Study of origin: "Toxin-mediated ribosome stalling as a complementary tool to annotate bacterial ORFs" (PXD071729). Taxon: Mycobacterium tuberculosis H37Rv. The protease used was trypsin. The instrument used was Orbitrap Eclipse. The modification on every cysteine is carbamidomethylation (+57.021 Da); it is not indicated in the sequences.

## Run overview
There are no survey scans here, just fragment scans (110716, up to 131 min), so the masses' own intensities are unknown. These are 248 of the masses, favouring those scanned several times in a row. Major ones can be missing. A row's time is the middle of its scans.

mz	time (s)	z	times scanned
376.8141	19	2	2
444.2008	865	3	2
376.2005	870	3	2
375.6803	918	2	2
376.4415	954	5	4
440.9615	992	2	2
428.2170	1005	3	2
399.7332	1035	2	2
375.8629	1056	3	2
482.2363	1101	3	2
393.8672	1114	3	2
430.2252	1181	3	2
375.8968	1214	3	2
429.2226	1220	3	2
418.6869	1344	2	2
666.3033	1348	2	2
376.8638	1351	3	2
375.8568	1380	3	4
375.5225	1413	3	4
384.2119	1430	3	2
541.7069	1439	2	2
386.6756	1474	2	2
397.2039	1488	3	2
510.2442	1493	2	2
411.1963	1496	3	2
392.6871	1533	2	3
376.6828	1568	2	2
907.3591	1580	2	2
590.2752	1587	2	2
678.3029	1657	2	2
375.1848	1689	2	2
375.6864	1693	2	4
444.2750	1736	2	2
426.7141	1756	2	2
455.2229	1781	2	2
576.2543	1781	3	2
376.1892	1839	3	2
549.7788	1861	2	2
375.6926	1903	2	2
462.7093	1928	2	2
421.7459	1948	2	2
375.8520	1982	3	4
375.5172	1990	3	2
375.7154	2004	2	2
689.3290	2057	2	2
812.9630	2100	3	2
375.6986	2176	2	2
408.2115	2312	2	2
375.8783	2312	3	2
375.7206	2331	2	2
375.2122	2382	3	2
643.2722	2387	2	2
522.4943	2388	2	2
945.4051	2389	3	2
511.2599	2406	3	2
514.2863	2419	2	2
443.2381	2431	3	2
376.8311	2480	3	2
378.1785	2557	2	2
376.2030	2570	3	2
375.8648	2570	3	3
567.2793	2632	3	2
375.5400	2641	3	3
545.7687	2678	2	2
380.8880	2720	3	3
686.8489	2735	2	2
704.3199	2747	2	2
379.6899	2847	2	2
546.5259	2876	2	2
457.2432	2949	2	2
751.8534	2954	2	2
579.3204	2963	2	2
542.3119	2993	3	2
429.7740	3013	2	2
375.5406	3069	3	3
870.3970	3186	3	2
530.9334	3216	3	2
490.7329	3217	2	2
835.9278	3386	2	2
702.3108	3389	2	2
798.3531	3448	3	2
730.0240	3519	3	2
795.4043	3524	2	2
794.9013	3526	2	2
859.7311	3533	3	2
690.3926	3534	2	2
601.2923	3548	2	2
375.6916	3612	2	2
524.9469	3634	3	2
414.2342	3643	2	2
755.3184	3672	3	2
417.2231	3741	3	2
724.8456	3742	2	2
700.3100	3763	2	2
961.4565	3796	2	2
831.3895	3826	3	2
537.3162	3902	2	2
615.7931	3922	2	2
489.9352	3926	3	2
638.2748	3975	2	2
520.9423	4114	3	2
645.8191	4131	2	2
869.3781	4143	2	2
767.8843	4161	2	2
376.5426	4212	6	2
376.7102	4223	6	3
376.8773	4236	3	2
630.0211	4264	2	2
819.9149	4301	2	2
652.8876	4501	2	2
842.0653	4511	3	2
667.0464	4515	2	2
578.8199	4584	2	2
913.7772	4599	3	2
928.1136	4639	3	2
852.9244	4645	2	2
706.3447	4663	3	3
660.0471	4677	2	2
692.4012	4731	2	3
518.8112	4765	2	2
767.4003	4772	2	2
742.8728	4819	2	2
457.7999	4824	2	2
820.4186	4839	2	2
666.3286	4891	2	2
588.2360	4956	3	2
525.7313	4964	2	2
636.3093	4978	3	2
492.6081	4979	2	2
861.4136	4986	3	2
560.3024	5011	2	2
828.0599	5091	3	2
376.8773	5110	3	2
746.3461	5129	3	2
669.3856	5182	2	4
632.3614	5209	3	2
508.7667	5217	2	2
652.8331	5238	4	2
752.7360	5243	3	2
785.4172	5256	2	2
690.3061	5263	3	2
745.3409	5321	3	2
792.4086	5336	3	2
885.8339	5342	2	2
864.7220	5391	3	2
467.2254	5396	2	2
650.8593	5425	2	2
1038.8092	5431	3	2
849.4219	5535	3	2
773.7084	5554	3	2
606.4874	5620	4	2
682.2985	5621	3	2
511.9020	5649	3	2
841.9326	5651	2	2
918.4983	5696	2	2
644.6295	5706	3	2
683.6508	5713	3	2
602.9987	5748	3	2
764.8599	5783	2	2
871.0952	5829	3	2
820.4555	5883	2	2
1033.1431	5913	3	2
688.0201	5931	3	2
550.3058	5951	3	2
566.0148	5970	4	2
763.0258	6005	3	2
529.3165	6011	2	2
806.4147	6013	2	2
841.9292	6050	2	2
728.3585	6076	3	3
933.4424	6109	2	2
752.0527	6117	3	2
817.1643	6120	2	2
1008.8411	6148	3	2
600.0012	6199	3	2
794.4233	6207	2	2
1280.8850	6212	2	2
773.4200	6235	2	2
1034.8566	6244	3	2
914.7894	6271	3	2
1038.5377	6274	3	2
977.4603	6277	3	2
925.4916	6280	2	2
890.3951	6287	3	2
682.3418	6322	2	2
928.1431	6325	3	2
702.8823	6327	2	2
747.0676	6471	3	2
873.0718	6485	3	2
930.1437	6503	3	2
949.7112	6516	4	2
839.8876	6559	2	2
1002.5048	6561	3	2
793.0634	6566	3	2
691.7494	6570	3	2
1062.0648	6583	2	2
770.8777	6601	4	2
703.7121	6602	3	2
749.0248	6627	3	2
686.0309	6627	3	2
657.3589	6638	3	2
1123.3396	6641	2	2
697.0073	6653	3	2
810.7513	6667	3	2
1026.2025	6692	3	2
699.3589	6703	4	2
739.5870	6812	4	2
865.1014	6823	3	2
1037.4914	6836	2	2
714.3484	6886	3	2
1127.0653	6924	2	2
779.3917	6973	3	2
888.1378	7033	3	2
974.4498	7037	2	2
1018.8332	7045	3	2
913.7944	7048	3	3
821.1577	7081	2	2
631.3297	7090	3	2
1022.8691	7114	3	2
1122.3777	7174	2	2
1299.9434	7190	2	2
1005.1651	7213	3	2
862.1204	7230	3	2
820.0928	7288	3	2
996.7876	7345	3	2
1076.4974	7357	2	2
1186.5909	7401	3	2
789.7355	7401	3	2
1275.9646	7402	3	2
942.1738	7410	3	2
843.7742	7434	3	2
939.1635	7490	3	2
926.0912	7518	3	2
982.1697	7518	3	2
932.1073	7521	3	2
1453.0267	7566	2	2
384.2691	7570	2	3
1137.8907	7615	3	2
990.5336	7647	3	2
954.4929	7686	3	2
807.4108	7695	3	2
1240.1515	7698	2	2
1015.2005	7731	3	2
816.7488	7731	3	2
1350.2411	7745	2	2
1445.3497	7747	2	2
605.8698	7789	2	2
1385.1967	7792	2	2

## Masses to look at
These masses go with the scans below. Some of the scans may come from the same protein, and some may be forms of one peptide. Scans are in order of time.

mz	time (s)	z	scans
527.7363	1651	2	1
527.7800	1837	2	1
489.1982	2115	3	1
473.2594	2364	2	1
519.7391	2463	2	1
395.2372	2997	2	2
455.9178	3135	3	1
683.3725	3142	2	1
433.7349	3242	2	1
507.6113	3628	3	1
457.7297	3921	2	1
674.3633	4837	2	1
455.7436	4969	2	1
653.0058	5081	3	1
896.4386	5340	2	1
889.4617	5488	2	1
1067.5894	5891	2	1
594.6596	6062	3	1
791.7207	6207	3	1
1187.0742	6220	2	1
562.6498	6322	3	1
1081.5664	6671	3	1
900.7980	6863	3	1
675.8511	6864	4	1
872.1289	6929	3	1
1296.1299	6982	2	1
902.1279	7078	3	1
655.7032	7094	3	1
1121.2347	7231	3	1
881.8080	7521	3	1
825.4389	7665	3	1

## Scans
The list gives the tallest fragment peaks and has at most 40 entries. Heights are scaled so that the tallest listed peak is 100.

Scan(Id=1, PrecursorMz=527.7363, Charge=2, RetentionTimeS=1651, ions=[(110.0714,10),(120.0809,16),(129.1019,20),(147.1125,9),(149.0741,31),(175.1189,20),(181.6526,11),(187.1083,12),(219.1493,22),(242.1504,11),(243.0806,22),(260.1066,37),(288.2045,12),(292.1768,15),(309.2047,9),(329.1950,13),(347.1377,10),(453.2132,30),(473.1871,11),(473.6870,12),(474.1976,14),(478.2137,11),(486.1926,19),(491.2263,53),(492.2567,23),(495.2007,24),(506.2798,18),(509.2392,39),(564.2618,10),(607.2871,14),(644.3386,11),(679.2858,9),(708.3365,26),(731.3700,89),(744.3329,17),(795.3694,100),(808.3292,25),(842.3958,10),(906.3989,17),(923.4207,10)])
Peak annotations: y1 +R (175.1189); y2 +I (288.2045); y4 +GM[Oxidation] (492.2567); y5 +D (607.2871); y6 +T (708.3365); y7 +S (795.3694); y8 +Q (923.4207); b2 +MQ (260.1066); b3 +S (347.1377); y6-CH4SO (644.3386); y7-CH4SO (731.3700); y8-NH3 (906.3989); y8-H2O 2+ (453.2132); b2-NH3 (243.0806)
Top candidate: MQSTDGM[Oxidation]IR (prob. 99%)

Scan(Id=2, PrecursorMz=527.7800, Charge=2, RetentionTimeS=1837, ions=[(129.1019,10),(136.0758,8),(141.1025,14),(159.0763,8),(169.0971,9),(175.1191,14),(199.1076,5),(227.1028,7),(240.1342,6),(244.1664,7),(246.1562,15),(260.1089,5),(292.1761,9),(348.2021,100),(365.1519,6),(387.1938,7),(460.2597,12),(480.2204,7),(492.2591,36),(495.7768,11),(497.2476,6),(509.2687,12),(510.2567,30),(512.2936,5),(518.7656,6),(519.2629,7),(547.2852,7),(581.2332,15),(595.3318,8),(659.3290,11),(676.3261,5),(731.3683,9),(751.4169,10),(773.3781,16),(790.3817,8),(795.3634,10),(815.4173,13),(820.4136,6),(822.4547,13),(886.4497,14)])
Peak annotations: y1 +R (175.1191); y4 +ISH (512.2936); y5 +M[Oxidation] (659.3290); y7 +GV (815.4173); y8 +A (886.4497); y9 2+ +P (492.2591); b2 +AP (169.0971); b3 +A (240.1342); y5-CH4SO (595.3318); y7-CH4SO (751.4169); y8-CH4SO (822.4547); y9-CH4SO 2+ (460.2597); a2 (141.1025); precursor-CH4SO 2+ (495.7768); precursor-H2O 2+ (518.7656); precursor-NH3 2+ (519.2629)
Top candidate: APAGVM[Oxidation]ISHR (prob. 90%)

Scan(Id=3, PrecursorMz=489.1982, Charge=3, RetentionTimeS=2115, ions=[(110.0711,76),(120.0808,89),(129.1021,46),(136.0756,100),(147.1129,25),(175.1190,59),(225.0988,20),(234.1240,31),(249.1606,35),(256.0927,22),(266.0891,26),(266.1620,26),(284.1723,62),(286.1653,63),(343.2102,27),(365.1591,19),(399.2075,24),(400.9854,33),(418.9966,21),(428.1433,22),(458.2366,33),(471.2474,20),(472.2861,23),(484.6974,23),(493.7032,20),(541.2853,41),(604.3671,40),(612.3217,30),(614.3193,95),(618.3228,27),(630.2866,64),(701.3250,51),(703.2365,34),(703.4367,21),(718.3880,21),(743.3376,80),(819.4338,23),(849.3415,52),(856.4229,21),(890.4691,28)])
Peak annotations: y1 +K (147.1129); y2 +H (284.1723); y7 (849.3415); y8 2+ +H (493.7032); y1-H2O (129.1021); y2-H2O (266.1620); y8-H2O 2+ (484.6974); a3 (365.1591); Imm-H (110.0711); Imm-F (120.0808); Imm-Y (136.0756)
Top candidate: MNFSHGDYDDHK (prob. 90%)

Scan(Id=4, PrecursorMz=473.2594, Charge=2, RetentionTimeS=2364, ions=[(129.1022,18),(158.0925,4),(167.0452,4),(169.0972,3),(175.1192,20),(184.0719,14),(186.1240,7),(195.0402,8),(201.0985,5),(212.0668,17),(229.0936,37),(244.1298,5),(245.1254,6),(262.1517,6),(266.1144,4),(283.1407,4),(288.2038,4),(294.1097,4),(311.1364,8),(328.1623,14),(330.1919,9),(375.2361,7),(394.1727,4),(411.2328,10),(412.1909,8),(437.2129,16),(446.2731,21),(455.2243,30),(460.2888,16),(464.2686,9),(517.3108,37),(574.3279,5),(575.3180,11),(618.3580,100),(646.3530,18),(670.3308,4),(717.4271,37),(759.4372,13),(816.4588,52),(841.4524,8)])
Peak annotations: y1 +R (175.1192); y2 +S (262.1517); y3 +I (375.2361); y4 +A (446.2731); y5 +A (517.3108); y6 +T (618.3580); y7 +V (717.4271); b2 +NN (229.0936); b3 +V (328.1623); y1-NH3 (158.0925); y2-NH3 (245.1254); b2-NH3 (212.0668); b3-NH3 (311.1364); a2 (201.0985); int TAA (244.1298)
Top candidate: NNVTAAISR (prob. 99%)

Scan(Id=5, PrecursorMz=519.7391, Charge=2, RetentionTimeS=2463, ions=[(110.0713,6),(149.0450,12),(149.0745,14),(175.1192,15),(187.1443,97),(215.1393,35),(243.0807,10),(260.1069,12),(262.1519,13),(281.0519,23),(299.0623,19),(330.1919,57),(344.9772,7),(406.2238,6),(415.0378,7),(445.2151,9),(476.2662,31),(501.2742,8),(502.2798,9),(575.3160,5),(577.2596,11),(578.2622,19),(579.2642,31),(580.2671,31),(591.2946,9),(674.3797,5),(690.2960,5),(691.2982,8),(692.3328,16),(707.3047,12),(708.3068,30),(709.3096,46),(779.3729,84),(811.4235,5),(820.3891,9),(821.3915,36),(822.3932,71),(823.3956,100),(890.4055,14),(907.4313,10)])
Relative to scan 1, this peptide measures about 15.99 Da lighter. The peaks in common include scan 1's b2 and y1. Shifted by that mass: that scan's y4 to 476.2662, y5 to 591.2946, y7 to 779.3729, y8 to 907.4313.
Peak annotations: y1 +R (175.1192); y4 +GMI (476.2662); y5 +D (591.2946); y7 +ST (779.3729); y8 +Q (907.4313); b2 +MQ (260.1069); y8-NH3 (890.4055); y8-H2O 2+ (445.2151); b2-NH3 (243.0807)
Top candidate: MQSTDGMIR (prob. 99%)

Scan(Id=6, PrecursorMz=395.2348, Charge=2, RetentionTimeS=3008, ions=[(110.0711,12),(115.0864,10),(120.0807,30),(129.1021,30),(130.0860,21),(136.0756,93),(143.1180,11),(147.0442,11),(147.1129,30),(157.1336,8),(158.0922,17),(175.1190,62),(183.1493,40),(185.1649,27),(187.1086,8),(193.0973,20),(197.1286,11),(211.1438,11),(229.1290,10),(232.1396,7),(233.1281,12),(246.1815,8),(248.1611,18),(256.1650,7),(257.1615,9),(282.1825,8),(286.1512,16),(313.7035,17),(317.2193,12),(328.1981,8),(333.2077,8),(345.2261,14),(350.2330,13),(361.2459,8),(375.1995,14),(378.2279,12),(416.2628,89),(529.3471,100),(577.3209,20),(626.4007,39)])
Peak annotations: y1 +R (175.1190); y3 +AV (345.2261); y4 +A (416.2628); y5 +L (529.3471); y6 +P (626.4007); y6 2+ (313.7035); y1-NH3 (158.0922); y2-NH3 (257.1615); y3-NH3 (328.1981); a2 (233.1281); int PL-CO (183.1493); int PL (211.1438); int LAA (256.1650); int PLA (282.1825); Imm-Y (136.0756)
Top candidate: YPLAAVR (prob. 99%)

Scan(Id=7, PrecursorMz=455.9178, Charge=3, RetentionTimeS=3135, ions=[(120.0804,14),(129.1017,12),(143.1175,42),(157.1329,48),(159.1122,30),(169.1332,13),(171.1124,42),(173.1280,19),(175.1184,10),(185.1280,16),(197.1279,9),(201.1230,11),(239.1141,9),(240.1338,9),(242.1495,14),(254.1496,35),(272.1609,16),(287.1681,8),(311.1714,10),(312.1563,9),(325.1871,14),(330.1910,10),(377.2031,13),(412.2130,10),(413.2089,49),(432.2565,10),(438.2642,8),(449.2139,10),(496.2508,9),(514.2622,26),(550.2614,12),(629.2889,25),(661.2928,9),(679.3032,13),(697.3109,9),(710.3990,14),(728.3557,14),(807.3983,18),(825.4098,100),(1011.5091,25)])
Peak annotations: y3 +TEK (377.2031); y4 +H (514.2622); y5 +D (629.2889); y6 +V (728.3557); y7 +P (825.4098); y7 2+ (413.2089); y9 +SV (1011.5091); b2 +VA (171.1124); b3 +A (242.1495); y1-H2O (129.1017); y4-H2O (496.2508); y7-H2O (807.3983); a2 (143.1175); int AI-CO (157.1329); int VP-CO (169.1332); int IS-CO (173.1280); int AI (185.1280); int VP (197.1279); int IS (201.1230); int HT (239.1141); int AIS-H2O (254.1496); int AIS (272.1609); int PVD (312.1563); int PVDH (449.2139); int PVDHT (550.2614); int PVDHTE (679.3032)
Top candidate: VAAISVPVDHTEK (prob. 99%)

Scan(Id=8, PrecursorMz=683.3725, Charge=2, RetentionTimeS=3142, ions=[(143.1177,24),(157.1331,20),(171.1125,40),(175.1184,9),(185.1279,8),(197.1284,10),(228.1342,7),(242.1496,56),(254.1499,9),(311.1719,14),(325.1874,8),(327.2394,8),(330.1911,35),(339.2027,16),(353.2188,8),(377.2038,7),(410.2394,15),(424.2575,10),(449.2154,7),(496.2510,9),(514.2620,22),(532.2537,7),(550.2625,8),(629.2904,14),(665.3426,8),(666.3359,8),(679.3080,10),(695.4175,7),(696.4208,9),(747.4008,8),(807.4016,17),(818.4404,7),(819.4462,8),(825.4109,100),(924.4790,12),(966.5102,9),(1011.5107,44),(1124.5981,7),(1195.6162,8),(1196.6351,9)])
Same neutral mass as scan 7, in a different charge state and at about the same time. Shared peaks include scan 7's b2, b3, y3, y4, y5, y7 and y9.
Peak annotations: y3 +TEK (377.2038); y4 +H (514.2620); y5 +D (629.2904); y7 +PV (825.4109); y8 +V (924.4790); y9 +S (1011.5107); y10 +I (1124.5981); b2 +VA (171.1125); b3 +A (242.1496); y4-H2O (496.2510); y7-H2O (807.4016); b5-H2O (424.2575); a2 (143.1177); int AI-CO (157.1331); int AI (185.1279); int VP (197.1284); int PVDH (449.2154); int PVDHT (550.2625); int PVDHTE (679.3080)
Top candidate: VAAISVPVDHTEK (prob. 99%)

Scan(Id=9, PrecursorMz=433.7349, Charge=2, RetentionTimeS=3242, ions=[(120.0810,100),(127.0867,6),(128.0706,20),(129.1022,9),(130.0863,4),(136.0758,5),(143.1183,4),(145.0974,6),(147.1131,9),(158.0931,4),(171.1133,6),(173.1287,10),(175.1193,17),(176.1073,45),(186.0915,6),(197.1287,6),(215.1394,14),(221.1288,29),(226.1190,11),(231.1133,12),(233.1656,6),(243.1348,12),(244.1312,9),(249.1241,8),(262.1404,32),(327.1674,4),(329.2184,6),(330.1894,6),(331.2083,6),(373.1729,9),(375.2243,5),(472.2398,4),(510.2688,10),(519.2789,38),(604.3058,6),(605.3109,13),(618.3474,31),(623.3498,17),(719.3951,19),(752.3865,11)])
Peak annotations: y1 +K (147.1131); y2 +D (262.1404); y3 +I (375.2243); y5 +SG (519.2789); y6 +V (618.3474); y7 +T (719.3951); b2 +FT (249.1241); y1-H2O (129.1022); y1-NH3 (130.0863); y2-H2O (244.1312); b2-H2O (231.1133); a2 (221.1288); int GI-CO (143.1183); int GI (171.1133); int SGID (373.1729); Imm-F (120.0810)
Top candidate: FTVSGIDK (prob. 99%)

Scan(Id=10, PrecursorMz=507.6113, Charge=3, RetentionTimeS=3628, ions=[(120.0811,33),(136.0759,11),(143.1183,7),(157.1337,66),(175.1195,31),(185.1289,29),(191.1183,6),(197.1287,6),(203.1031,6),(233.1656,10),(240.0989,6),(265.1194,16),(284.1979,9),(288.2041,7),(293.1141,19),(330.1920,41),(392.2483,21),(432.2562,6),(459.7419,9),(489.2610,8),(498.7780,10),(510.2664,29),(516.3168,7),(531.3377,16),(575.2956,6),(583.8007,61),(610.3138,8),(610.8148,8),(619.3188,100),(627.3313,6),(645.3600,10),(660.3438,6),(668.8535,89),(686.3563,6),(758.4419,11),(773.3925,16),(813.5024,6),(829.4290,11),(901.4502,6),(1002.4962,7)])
Peak annotations: y1 +R (175.1195); y4 +TVR (531.3377); y8 2+ (459.7419); y9 2+ +T (510.2664); y10 2+ +F (583.8007); y11 2+ +A (619.3188); y12 2+ +V (668.8535); b2 +AL (185.1289); b3 +V (284.1979); y6-NH3 (686.3563); y7-NH3 (773.3925); y8-NH3 (901.4502); y9-NH3 (1002.4962); y11-H2O 2+ (610.3138); y12-NH3 2+ (660.3438); a2 (157.1337); Imm-F (120.0811); y11-H2O 2+ isotope (610.8148)
Top candidate: ALVAFTQSGDTVRR (prob. 99%)

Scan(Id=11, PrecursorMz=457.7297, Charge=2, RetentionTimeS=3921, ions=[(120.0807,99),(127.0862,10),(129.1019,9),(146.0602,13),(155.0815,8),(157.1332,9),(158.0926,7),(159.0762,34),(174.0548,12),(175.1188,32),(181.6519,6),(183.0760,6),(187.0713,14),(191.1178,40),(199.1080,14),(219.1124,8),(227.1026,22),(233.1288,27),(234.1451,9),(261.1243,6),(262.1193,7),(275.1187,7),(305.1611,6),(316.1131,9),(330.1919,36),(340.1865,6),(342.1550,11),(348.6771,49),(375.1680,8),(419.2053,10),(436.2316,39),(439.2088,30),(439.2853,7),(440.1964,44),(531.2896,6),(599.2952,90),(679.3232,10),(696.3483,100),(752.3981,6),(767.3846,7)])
Peak annotations: y1 +R (175.1188); y3 +NF (436.2316); y4 +Y (599.2952); y5 +P (696.3483); y5 2+ (348.6771); y6 +A (767.3846); b2 +FA (219.1124); y1-NH3 (158.0926); y2-NH3 (305.1611); y3-NH3 (419.2053); y5-NH3 (679.3232); a2 (191.1178); int PY-CO (233.1288); int PY (261.1243); int NF (262.1193); int PYN (375.1680); Imm-F (120.0807)
Top candidate: FAPYNFR (prob. 99%)

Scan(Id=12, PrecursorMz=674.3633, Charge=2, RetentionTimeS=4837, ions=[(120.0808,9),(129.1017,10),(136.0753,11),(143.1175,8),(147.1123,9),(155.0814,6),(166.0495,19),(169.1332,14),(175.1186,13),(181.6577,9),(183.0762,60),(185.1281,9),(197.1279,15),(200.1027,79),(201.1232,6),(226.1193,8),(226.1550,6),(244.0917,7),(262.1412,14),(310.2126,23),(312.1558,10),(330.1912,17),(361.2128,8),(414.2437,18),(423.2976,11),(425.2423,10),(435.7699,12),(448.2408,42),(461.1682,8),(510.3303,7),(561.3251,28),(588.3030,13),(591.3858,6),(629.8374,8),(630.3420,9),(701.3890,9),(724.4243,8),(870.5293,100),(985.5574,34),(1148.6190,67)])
Peak annotations: y1 +K (147.1123); y2 +D (262.1412); y3 +V (361.2128); y4 +S (448.2408); y5 +L (561.3251); y8 +PVL (870.5293); y8 2+ (435.7699); y9 +D (985.5574); y10 +Y (1148.6190); b2 +AQ (200.1027); y1-H2O (129.1017); y11-H2O 2+ (629.8374); b2-NH3 (183.0762); b4-NH3 (461.1682); int PV-CO (169.1332); int PV (197.1279); int LS (201.1232); int PVL (310.2126); int DPV (312.1558); int PVLL (423.2976); int DPVL (425.2423); int PVLLS (510.3303); Imm-Y (136.0753); y11-H2O 2+ isotope (630.3420)
Top candidate: AQYDPVLLSVDK (prob. 99%)

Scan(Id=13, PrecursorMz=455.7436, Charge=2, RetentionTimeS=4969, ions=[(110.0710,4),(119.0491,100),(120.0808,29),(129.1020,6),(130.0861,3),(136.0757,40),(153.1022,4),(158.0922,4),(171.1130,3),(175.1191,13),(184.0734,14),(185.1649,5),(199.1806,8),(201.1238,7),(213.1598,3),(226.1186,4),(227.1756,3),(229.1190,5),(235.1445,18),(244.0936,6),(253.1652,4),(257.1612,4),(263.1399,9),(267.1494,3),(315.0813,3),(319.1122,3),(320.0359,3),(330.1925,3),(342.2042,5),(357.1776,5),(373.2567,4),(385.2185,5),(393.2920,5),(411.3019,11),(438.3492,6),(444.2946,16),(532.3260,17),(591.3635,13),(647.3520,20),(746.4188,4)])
Peak annotations: y1 +R (175.1191); y3 +VV (373.2567); y4 +A (444.2946); y5 +F (591.3635); y1-NH3 (158.0922); y2-NH3 (257.1612); Imm-F (120.0808)
Top candidate: GDFFAVVR (prob. 99%)

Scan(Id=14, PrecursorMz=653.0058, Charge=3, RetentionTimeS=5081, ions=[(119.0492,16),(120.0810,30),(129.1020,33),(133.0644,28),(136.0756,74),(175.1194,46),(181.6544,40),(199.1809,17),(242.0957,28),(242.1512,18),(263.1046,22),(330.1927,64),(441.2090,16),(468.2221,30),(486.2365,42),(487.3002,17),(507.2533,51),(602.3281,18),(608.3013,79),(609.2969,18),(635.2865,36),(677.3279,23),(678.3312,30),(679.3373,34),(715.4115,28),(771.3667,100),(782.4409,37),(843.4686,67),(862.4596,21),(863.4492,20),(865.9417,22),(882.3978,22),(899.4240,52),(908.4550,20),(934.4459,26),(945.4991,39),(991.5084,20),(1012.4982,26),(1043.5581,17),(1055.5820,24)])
Peak annotations: y1 +R (175.1194); y5 (507.2533); y6 +T (608.3013); y7 +Y (771.3667); y8 +Q (899.4240); b8 (782.4409); b9 +Y (945.4991); y8-NH3 (882.3978); y8-H2O 2+ (441.2090); int LQ (242.1512); Imm-Y (136.0756)
Top candidate: VKDLPSAAYLQYTSGSTR (prob. 90%)
Another precursor seems to contribute: FDAEGALDAIQR (2+, m/z 653.32): b2 (263.1046); y4 (487.3002); y5 (602.3281); y6 (715.4115); y8 (843.4686)

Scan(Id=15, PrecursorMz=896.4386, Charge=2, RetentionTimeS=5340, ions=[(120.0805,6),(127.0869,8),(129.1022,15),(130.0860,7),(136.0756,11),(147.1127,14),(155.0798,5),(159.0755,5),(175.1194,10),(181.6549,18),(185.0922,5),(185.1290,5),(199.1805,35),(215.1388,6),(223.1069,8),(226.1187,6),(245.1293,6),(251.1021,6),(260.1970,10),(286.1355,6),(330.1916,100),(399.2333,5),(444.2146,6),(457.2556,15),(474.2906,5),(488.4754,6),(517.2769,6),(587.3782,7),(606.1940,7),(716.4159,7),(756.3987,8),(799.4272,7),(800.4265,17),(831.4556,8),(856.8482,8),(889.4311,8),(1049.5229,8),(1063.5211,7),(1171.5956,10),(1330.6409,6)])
Peak annotations: y1 +K (147.1127); y2 +I (260.1970); y4 +DV (474.2906); y5 +L (587.3782); y6 +E (716.4159); y7 +D (831.4556); y9 +AM[Oxidation] (1049.5229); y1-H2O (129.1022); y1-NH3 (130.0860); a2 (199.1805)
Top candidate: LLGDSAGEAM[Oxidation]DELDVIK (prob. 90%)

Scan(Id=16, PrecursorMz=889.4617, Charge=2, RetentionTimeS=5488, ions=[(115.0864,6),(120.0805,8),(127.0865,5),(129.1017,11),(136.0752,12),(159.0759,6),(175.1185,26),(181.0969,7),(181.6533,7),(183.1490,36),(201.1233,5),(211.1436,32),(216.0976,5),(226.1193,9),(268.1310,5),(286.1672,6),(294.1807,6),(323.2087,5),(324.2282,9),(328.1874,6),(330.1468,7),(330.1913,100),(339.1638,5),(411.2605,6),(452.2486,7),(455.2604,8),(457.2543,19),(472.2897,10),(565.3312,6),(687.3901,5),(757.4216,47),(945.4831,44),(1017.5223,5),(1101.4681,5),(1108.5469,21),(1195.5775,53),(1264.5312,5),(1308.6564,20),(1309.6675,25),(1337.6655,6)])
Peak annotations: y1 +R (175.1185); y4 +PTV (472.2897); y7 +PTS (757.4216); y9 +GM (945.4831); y10 +Y (1108.5469); y11 +S (1195.5775); y12 +L (1308.6564); b2 +TG (159.0759); y4-NH3 (455.2604); b4-H2O (339.1638); b5-H2O (452.2486); b6-H2O (565.3312); int PL-CO (183.1490); int LS (201.1233); int PL (211.1436); int PLL (324.2282); int MPT (330.1468); int PLLS (411.2605); Imm-Y (136.0752); y12 isotope (1309.6675)
Top candidate: TGTPLLSYGMPTSPTVR (prob. 99%)

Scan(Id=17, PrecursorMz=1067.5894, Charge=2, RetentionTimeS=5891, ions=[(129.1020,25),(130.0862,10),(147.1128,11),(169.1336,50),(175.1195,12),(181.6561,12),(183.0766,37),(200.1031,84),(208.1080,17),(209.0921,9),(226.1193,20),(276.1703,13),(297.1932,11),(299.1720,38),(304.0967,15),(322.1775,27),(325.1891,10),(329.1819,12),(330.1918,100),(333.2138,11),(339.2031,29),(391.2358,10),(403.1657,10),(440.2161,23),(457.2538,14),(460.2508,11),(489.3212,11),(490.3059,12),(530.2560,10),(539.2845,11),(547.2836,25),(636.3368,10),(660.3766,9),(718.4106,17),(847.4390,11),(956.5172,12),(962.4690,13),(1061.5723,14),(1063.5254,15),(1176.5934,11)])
Peak annotations: y1 +K (147.1128); y3 +SV (333.2138); y7 (718.4106); b2 +QP (226.1193); b3 +I (339.2031); y1-H2O (129.1020); y1-NH3 (130.0862); b2-H2O (208.1080); b2-NH3 (209.0921); b3-NH3 (322.1775); b10-H2O (956.5172); int VPAG (325.1891); int QSI (329.1819); int PAGVD (440.2161); int PAGVDV (539.2845)
Top candidate: QPIPVPAGVDVTIEGQSISVK (prob. 90%)
Another precursor seems to contribute: AQVMGDLDKLTGNMISNQAK (2+, m/z 1067.54): b2 (200.1031); b3 (299.1720); y4 (460.2508); y5 (547.2836); y9 (962.4690); y10 (1063.5254)

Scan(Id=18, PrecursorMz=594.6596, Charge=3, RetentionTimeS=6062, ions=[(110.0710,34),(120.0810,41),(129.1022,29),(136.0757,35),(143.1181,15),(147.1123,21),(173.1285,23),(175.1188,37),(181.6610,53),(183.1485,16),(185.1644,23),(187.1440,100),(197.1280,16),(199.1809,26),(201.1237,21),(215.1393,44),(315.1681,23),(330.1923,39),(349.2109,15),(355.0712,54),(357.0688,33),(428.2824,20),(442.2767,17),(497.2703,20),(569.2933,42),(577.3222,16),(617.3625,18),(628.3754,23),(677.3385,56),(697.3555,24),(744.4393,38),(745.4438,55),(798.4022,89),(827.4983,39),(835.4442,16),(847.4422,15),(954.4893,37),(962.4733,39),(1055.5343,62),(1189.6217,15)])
Peak annotations: y1 +K (147.1123); y3 +TT (349.2109); y5 +GY (569.2933); y6 +Q (697.3555); y7 +T (798.4022); y9 +GV (954.4893); y10 +T (1055.5343); b2 +TL (215.1393); b6 (628.3754); y1-H2O (129.1022); b2-H2O (197.1280); b5-H2O (497.2703); a2 (187.1440); int SNL (315.1681); Imm-Y (136.0757)
Top candidate: TLVSNLVTGVTQGYTTK (prob. 99%)

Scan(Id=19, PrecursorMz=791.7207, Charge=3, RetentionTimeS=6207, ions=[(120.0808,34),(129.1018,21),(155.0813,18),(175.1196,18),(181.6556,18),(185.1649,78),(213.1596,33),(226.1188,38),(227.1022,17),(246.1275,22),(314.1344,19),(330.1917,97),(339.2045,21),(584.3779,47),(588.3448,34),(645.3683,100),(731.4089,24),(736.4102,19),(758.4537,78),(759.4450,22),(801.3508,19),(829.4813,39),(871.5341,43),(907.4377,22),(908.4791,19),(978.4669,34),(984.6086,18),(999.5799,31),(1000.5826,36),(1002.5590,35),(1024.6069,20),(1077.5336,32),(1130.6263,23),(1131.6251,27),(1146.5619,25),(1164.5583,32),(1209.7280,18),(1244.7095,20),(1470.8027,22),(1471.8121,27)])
Peak annotations: y6 (731.4089); y9 +GTI (1002.5590); b2 +IV (213.1596); b7 (801.3508); y1-H2O (129.1018); a2 (185.1649)
Top candidate: IVDPDTCIECPAGTIGEIWVK (prob. 60%); anything else (prob. 40%)
Another precursor seems to contribute: GEQLVHDGAAVSPGALLIGGTVVGR (3+, m/z 791.77): y1 (175.1196); y6 (588.3448); y7 (645.3683); y8 (758.4537); y9 (871.5341); b10 (978.4669); b11 (1077.5336); b12 (1164.5583); y13 (1209.7280)

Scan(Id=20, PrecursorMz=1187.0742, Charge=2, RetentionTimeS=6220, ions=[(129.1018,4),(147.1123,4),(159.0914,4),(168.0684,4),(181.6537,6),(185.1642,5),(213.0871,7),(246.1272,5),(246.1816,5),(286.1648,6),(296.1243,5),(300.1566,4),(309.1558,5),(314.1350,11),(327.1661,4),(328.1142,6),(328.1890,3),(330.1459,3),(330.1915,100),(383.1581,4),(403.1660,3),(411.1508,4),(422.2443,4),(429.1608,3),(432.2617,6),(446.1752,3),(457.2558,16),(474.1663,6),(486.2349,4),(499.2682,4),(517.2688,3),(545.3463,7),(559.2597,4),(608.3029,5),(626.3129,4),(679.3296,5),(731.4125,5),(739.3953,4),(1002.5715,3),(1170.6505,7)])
Peak annotations: y1 +K (147.1123); y2 +V (246.1816); y3 +W (432.2617); y4 +I (545.3463); y6 +GE (731.4125); y9 +GTI (1002.5715); y11 +PA (1170.6505); b3 +IVD (328.1890); y1-H2O (129.1018); a2 (185.1642); Imm-W (159.0914)
Top candidate: IVDPDTCIECPAGTIGEIWVK (prob. 90%)

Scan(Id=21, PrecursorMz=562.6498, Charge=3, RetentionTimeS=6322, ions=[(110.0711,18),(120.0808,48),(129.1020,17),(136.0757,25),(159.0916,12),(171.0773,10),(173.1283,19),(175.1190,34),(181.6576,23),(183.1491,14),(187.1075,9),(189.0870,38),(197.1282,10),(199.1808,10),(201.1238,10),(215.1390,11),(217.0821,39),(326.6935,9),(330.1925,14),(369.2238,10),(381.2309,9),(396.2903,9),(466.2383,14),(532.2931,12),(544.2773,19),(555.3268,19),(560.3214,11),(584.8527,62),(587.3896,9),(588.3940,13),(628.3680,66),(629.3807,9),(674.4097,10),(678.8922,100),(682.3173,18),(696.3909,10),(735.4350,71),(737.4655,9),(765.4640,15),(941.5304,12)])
Peak annotations: y1 +R (175.1190); y10 2+ (584.8527); y11 2+ +S (628.3680); y12 2+ +T (678.8922); y13 2+ +L (735.4350); b2 +SE (217.0821); y8-NH3 (941.5304); a2 (189.0870); int LT-H2O (197.1282); int LT (215.1390); Imm-F (120.0808)
Top candidate: SELTSPLAFLQRPAR (prob. 90%)

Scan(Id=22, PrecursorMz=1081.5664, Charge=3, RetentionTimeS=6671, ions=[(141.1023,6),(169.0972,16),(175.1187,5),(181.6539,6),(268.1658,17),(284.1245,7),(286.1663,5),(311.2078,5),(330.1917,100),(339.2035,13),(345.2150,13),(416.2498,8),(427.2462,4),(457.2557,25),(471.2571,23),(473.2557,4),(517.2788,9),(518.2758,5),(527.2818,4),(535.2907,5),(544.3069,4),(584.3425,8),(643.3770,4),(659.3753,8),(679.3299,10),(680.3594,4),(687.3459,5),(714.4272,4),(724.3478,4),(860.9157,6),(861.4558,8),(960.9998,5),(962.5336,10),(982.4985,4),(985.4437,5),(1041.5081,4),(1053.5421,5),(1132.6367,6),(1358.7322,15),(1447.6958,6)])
Peak annotations: y3 +PTK (345.2150); y4 +A (416.2498); y5 +Q (544.3069); y6 +V (643.3770); y9 +TFA (962.5336); y11 +GI (1132.6367); y13 +PE (1358.7322); y5-NH3 (527.2818); y9-NH3 2+ (473.2557); b19-H2O 2+ (982.4985)
Top candidate: GSNLEFALGYSHPVVIEAPEGITFAVQAPTK (prob. 90%)

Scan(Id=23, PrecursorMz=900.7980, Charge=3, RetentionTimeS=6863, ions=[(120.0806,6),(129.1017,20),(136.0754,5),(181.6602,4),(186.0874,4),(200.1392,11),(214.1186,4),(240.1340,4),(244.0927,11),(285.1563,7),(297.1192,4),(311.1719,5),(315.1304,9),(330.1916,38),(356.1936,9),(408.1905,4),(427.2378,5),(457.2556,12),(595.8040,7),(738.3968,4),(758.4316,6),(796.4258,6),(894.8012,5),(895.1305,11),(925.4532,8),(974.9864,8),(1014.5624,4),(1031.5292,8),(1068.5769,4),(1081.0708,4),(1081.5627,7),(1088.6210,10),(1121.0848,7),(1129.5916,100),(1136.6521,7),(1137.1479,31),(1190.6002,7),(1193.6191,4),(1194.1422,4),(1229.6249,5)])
Peak annotations: y10 (1190.6002); y10 2+ (595.8040); y16 2+ (925.4532); y17 2+ +V (974.9864); y18 2+ +I (1031.5292); y19 2+ +V (1081.0708); y20 2+ +P (1129.5916); b2 +EN (244.0927); b3 +A (315.1304); y3-NH3 (356.1936); y20-NH3 2+ (1121.0848); b3-H2O (297.1192); b6-H2O 2+ (311.1719); precursor-H2O 3+ (894.8012); precursor-NH3 3+ (895.1305); int NA (186.0874); int AK (200.1392)
Top candidate: ENAKPVIVATQMLDSMIENSRPTR (prob. 90%)

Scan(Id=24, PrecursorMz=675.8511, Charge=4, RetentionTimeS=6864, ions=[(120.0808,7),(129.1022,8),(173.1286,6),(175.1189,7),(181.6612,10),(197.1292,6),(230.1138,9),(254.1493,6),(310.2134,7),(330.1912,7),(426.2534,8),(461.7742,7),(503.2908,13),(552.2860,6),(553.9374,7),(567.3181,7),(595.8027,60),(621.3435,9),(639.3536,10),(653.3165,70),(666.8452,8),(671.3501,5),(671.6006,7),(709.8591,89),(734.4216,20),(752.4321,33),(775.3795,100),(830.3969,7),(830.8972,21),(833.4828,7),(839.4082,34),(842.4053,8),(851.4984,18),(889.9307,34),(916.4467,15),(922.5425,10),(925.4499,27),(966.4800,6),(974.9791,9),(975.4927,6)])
The same neutral mass as scan 23, in a different charge state and at about the same time. Shared peaks include that scan's y10 2+, y16 2+ and y17 2+.
Peak annotations: y1 +R (175.1189); y9 2+ (552.2860); y10 2+ +S (595.8027); y11 2+ +D (653.3165); y12 2+ +L (709.8591); y13 2+ +M (775.3795); y14 2+ +Q (839.4082); y15 2+ +T (889.9307); y16 2+ +A (925.4499); y17 2+ +V (974.9791); b6 (639.3536); b7 +I (752.4321); b8 +V (851.4984); b8 2+ (426.2534); b9 +A (922.5425); b9 2+ (461.7742); y14-H2O 2+ (830.3969); y14-NH3 2+ (830.8972); y16-H2O 2+ (916.4467); y17-NH3 2+ (966.4800); b6-H2O (621.3435); b7-H2O (734.4216); b8-H2O (833.4828); b10-H2O 2+ (503.2908); b11-H2O 2+ (567.3181); precursor-H2O 4+ (671.3501); precursor-NH3 4+ (671.6006); int PV (197.1292); int TQ (230.1138); int PVI (310.2134)
Top candidate: ENAKPVIVATQMLDSMIENSRPTR (prob. 90%)

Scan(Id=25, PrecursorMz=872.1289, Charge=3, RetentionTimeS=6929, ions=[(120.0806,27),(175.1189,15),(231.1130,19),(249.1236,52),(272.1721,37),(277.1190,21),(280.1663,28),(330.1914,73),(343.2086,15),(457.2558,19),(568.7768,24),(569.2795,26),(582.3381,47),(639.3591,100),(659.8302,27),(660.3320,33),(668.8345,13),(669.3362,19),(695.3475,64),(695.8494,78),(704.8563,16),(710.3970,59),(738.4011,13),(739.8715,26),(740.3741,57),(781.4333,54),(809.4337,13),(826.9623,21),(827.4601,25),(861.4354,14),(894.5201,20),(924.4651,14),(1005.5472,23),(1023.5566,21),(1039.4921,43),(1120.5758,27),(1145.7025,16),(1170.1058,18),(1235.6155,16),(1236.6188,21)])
Peak annotations: y1 +R (175.1189); y2 +P (272.1721); y3 +A (343.2086); y6 +PAA (582.3381); y7 +G (639.3591); y8 +A (710.3970); y9 +A (781.4333); y10 +L (894.5201); y11 +E (1023.5566); b7 (738.4011); b8 +A (809.4337); b9 +D (924.4651); b10 +D (1039.4921); b11 2+ +P (568.7768); b12 +V (1235.6155); b13 2+ +T (668.8345); b15 2+ +AA (739.8715); y11-H2O (1005.5472); b13-H2O 2+ (659.8302); b14-H2O 2+ (695.3475); b11 2+ isotope (569.2795); b13-H2O 2+ isotope (660.3320); b13 2+ isotope (669.3362); b14-H2O 2+ isotope (695.8494); b12 isotope (1236.6188)
Top candidate: HGLALM[Oxidation]VADDPVTAALELAAGPAAAPR (prob. 99%)

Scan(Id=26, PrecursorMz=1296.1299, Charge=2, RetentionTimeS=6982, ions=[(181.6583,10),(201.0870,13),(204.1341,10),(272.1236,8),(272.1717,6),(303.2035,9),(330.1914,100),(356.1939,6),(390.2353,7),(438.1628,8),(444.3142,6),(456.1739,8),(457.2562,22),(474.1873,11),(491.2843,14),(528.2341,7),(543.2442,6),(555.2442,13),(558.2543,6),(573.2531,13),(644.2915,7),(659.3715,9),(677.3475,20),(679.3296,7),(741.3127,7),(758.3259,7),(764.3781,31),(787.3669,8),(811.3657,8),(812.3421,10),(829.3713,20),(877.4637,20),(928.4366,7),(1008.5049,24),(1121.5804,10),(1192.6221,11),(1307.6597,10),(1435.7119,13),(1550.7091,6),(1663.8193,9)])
Peak annotations: y2 +GK (204.1341); y3 +V (303.2035); y4 +S (390.2353); y5 +T (491.2843); y7 +GE (677.3475); y8 +S (764.3781); y9 +L (877.4637); y10 +M (1008.5049); y11 +L (1121.5804); y12 +A (1192.6221); y13 +D (1307.6597); y15 +GA (1435.7119); y17 +LD (1663.8193); b2 +AE (201.0870); b3 +A (272.1236); b5 +SD (474.1873); b6 +V (573.2531); b7 +A (644.2915); b8 +N (758.3259); b9 +A (829.3713); b10 +V (928.4366); b5-H2O (456.1739); b6-H2O (555.2442); b8-NH3 (741.3127); b9-H2O (811.3657); b9-NH3 (812.3421); int VANA (356.1939)
Top candidate: AEASDVANAVLDGADALMLSGETSVGK (prob. 99%)

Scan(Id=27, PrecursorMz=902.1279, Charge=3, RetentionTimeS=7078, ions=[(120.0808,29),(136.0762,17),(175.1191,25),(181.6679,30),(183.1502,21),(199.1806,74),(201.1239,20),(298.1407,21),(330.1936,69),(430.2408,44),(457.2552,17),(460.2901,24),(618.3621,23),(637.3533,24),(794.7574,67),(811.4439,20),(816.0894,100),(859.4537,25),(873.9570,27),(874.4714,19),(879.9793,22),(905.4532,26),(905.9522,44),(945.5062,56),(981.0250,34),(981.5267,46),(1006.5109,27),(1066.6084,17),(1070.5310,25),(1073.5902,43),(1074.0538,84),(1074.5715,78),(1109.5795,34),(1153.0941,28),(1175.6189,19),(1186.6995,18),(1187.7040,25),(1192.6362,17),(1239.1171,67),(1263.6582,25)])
Peak annotations: y1 +R (175.1191); y6 (618.3621); y9 +NNV (945.5062); y10 +K (1073.5902); y11 +I (1186.6995); a2 (199.1806); y11 isotope (1187.7040)
Top candidate: LLGDSAGEAMDELDVIKNNVTAAISR with an M+2 precursor (prob. 60%); anything else (prob. 40%)

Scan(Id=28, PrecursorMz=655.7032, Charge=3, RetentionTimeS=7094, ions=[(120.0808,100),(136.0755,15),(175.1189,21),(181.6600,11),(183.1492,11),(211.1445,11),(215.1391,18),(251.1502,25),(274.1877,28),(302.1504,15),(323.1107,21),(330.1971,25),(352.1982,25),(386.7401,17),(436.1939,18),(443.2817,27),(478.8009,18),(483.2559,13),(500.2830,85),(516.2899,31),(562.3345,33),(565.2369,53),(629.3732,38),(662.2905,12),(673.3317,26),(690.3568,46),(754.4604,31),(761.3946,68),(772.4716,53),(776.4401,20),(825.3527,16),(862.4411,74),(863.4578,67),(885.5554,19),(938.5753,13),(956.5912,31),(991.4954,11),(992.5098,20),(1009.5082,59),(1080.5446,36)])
Peak annotations: y1 +R (175.1189); y2 +V (274.1877); y4 +PE (500.2830); y5 +W[Trp->Kynurenin] (690.3568); y6 +A (761.3946); y7 +T (862.4411); y8 +F (1009.5082); y9 +A (1080.5446); b2 +LH (251.1502); b3 +T (352.1982); b5 +PL (562.3345); b6 2+ +P (330.1971); b7 +L (772.4716); b7 2+ (386.7401); b8 +L (885.5554); b8 2+ (443.2817); b9 +A (956.5912); b9 2+ (478.8009); y4-NH3 (483.2559); y5-NH3 (673.3317); y8-H2O (991.4954); b7-H2O (754.4604); b9-H2O (938.5753); b12-H2O 2+ (629.3732); int PL-CO (183.1492); int PL (211.1445); Imm-F (120.0808)
Top candidate: LHTPLPLLAFTAW[Trp->Kynurenin]PEVR (prob. 90%)

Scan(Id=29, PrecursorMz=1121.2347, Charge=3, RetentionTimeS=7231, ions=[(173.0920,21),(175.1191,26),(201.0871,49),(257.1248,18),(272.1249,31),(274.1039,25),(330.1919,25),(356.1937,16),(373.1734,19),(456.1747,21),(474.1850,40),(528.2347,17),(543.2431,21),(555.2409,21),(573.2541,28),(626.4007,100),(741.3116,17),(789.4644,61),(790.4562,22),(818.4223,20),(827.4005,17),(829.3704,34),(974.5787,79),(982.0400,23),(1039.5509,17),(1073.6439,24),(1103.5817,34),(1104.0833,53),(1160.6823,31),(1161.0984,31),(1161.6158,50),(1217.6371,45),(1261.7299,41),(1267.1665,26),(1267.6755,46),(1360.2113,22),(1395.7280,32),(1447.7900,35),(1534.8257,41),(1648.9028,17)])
Relative to scan 26, this peptide measures about 770.44 Da heavier. Recurring here: scan 26's b2, b3, b5, b6 and b9. Moved by the same mass: that scan's y2 to 974.5787 (y9 here), y3 to 1073.6439 (y10 here), y4 to 1160.6823 (y11 here), y5 to 1261.7299 (y12 here), y7 to 1447.7900 (y14 here).
Peak annotations: y1 +R (175.1191); y6 (626.4007); y7 +Y (789.4644); y9 +GK (974.5787); y10 +V (1073.6439); y11 +S (1160.6823); y12 +T (1261.7299); y14 +GE (1447.7900); y15 +S (1534.8257); y19 2+ (982.0400); y20 2+ +D (1039.5509); y22 2+ +GA (1103.5817); y23 2+ +D (1161.0984); y24 2+ +L (1217.6371); y25 2+ +V (1267.1665); b2 +AE (201.0871); b3 +A (272.1249); b5 +SD (474.1850); b6 +V (573.2541); b9 +ANA (829.3704); b5-H2O (456.1747); b6-H2O (555.2409); b8-NH3 (741.3116); a2 (173.0920); int ANA (257.1248); int ASD (274.1039); int VANA (356.1937); int ASDV (373.1734); y22 2+ isotope (1104.0833); y25 2+ isotope (1267.6755)
Top candidate: AEASDVANAVLDGADALMLSGETSVGKYPLAAVR (prob. 99%)

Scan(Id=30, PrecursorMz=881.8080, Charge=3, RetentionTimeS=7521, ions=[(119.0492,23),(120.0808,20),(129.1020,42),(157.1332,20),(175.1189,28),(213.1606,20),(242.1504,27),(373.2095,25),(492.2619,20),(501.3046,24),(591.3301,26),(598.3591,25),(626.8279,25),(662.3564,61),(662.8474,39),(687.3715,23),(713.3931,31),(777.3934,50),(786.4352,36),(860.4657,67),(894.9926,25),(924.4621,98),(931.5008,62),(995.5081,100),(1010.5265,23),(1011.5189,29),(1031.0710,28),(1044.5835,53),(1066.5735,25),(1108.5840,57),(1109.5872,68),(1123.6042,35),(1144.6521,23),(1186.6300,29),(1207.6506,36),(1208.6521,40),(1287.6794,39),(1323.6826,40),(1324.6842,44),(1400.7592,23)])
Peak annotations: y1 +R (175.1189); y4 +M[Oxidation]VA (492.2619); y5 +V (591.3301); y7 +DA (777.3934); y8 +F (924.4621); y9 +A (995.5081); y10 +L (1108.5840); y11 +V (1207.6506); b9 (1010.5265); b10 +L (1123.6042); b11 2+ +E (626.8279); b12 +A (1323.6826); y7-CH4SO (713.3931); y8-CH4SO (860.4657); y9-CH4SO (931.5008); y10-CH4SO (1044.5835); int IV (213.1606); Imm-F (120.0808); y10 isotope (1109.5872); y11 isotope (1208.6521); b12 isotope (1324.6842)
Top candidate: LEKPEAIDNLEAIVLAFDAVM[Oxidation]VAR (prob. 99%)
Another precursor seems to contribute: SALQNAASIAGLFLTTEAVVADKPEK (3+, m/z 882.14): y3 (373.2095); y4 (501.3046); y6 (687.3715); y7 (786.4352); y11 (1186.6300); y12 (1287.6794); y13 (1400.7592)

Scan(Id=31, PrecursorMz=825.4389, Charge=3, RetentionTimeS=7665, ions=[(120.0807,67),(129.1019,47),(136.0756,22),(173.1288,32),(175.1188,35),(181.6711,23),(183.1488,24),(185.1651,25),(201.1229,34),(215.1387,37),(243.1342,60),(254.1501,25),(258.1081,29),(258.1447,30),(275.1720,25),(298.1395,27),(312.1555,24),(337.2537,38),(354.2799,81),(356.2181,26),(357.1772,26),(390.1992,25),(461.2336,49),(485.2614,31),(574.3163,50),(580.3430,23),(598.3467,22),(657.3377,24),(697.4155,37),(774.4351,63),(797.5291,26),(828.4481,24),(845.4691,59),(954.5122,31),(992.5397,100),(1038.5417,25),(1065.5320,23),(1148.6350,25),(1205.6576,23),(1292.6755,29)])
Peak annotations: y2 +QK (275.1720); y3 +D (390.1992); y4 +A (461.2336); y5 +L (574.3163); y7 +SI (774.4351); y8 +A (845.4691); y9 +F (992.5397); y11 +GV (1148.6350); y12 +G (1205.6576); y13 +S (1292.6755); b2 +EL (243.1342); b3 +L (356.2181); b4 +E (485.2614); b5 +L (598.3467); b6 +V (697.4155); b9 +AAD (954.5122); y1-H2O (129.1019); y2-NH3 (258.1447); y8-NH3 (828.4481); b5-H2O (580.3430); a2 (215.1387); int SI-CO (173.1288); int SI (201.1229); int AAD (258.1081); int VAAD (357.1772); Imm-F (120.0807)
Top candidate: ELLELVAADVESGGVFASILADQK (prob. 98%)

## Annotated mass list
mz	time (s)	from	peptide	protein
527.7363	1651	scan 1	MQSTDGM[Oxidation]IR	pyk
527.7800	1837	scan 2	APAGVM[Oxidation]ISHR	fadD21
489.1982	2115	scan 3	MNFSHGDYDDHK	pyk
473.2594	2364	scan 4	NNVTAAISR	fadD21
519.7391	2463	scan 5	MQSTDGMIR	pyk
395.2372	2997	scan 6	YPLAAVR	pyk
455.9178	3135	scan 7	VAAISVPVDHTEK	fadD21
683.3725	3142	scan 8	VAAISVPVDHTEK	fadD21
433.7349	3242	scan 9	FTVSGIDK	rplF
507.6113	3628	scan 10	ALVAFTQSGDTVRR	pyk
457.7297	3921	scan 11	FAPYNFR	fadD21
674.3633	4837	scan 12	AQYDPVLLSVDK	echA14
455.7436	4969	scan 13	GDFFAVVR	mce1D
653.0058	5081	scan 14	VKDLPSAAYLQYTSGSTR	fadD21
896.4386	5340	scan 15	LLGDSAGEAM[Oxidation]DELDVIK	fadD21
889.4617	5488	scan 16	TGTPLLSYGMPTSPTVR	fadD21
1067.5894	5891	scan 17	QPIPVPAGVDVTIEGQSISVK	rplF
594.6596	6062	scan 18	TLVSNLVTGVTQGYTTK	rplF
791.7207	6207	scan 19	IVDPDTCIECPAGTIGEIWVK (uncertain)	fadD21, if the peptide is right
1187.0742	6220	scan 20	IVDPDTCIECPAGTIGEIWVK	fadD21
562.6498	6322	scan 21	SELTSPLAFLQRPAR	fadD21
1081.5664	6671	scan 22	GSNLEFALGYSHPVVIEAPEGITFAVQAPTK	rplF
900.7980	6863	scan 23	ENAKPVIVATQMLDSMIENSRPTR	pyk
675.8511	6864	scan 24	ENAKPVIVATQMLDSMIENSRPTR	pyk
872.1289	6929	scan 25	HGLALM[Oxidation]VADDPVTAALELAAGPAAAPR	echA14
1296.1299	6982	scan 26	AEASDVANAVLDGADALMLSGETSVGK	pyk
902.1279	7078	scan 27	LLGDSAGEAMDELDVIKNNVTAAISR with an M+2 precursor (uncertain)	fadD21, if the peptide is right
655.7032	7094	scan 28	LHTPLPLLAFTAW[Trp->Kynurenin]PEVR	pyk
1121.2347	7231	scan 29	AEASDVANAVLDGADALMLSGETSVGKYPLAAVR	pyk
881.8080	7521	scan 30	LEKPEAIDNLEAIVLAFDAVM[Oxidation]VAR	pyk
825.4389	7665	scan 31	ELLELVAADVESGGVFASILADQK	DUF2332 domain-containing protein (I6Y4G1)

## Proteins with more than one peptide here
- Scans 1, 3, 5, 6, 10, 23, 24, 26, 28, 29 and 30: 9 peptides of Pyruvate kinase (pyk, P9WKE5). These scans cover residues 34-45, 219-242, 267-324, 369-382, 386-402 and 419-427 of its 472 residues.
- Scans 2, 4, 7, 8, 11, 14, 15, 16, 20 and 21: 9 peptides of Putative fatty-acid--CoA ligase FadD21 (fadD21, P9WQ49). These scans cover residues 158-185, 238-252, 314-320, 368-405, 488-500 and 509-534 of its 578 residues. Scans 19 and 27 may belong here too.
- Scans 9, 17, 18 and 22: 4 peptides of Large ribosomal subunit protein uL6 (rplF, P9WH81). These scans cover residues 7-27, 71-87 and 101-139 of its 179 residues.
- Scans 12 and 25: 2 peptides of Probable enoyl-CoA hydratase EchA14 (echA14, P9WNN5). These scans cover residues 2-13 and 176-202 of its 256 residues.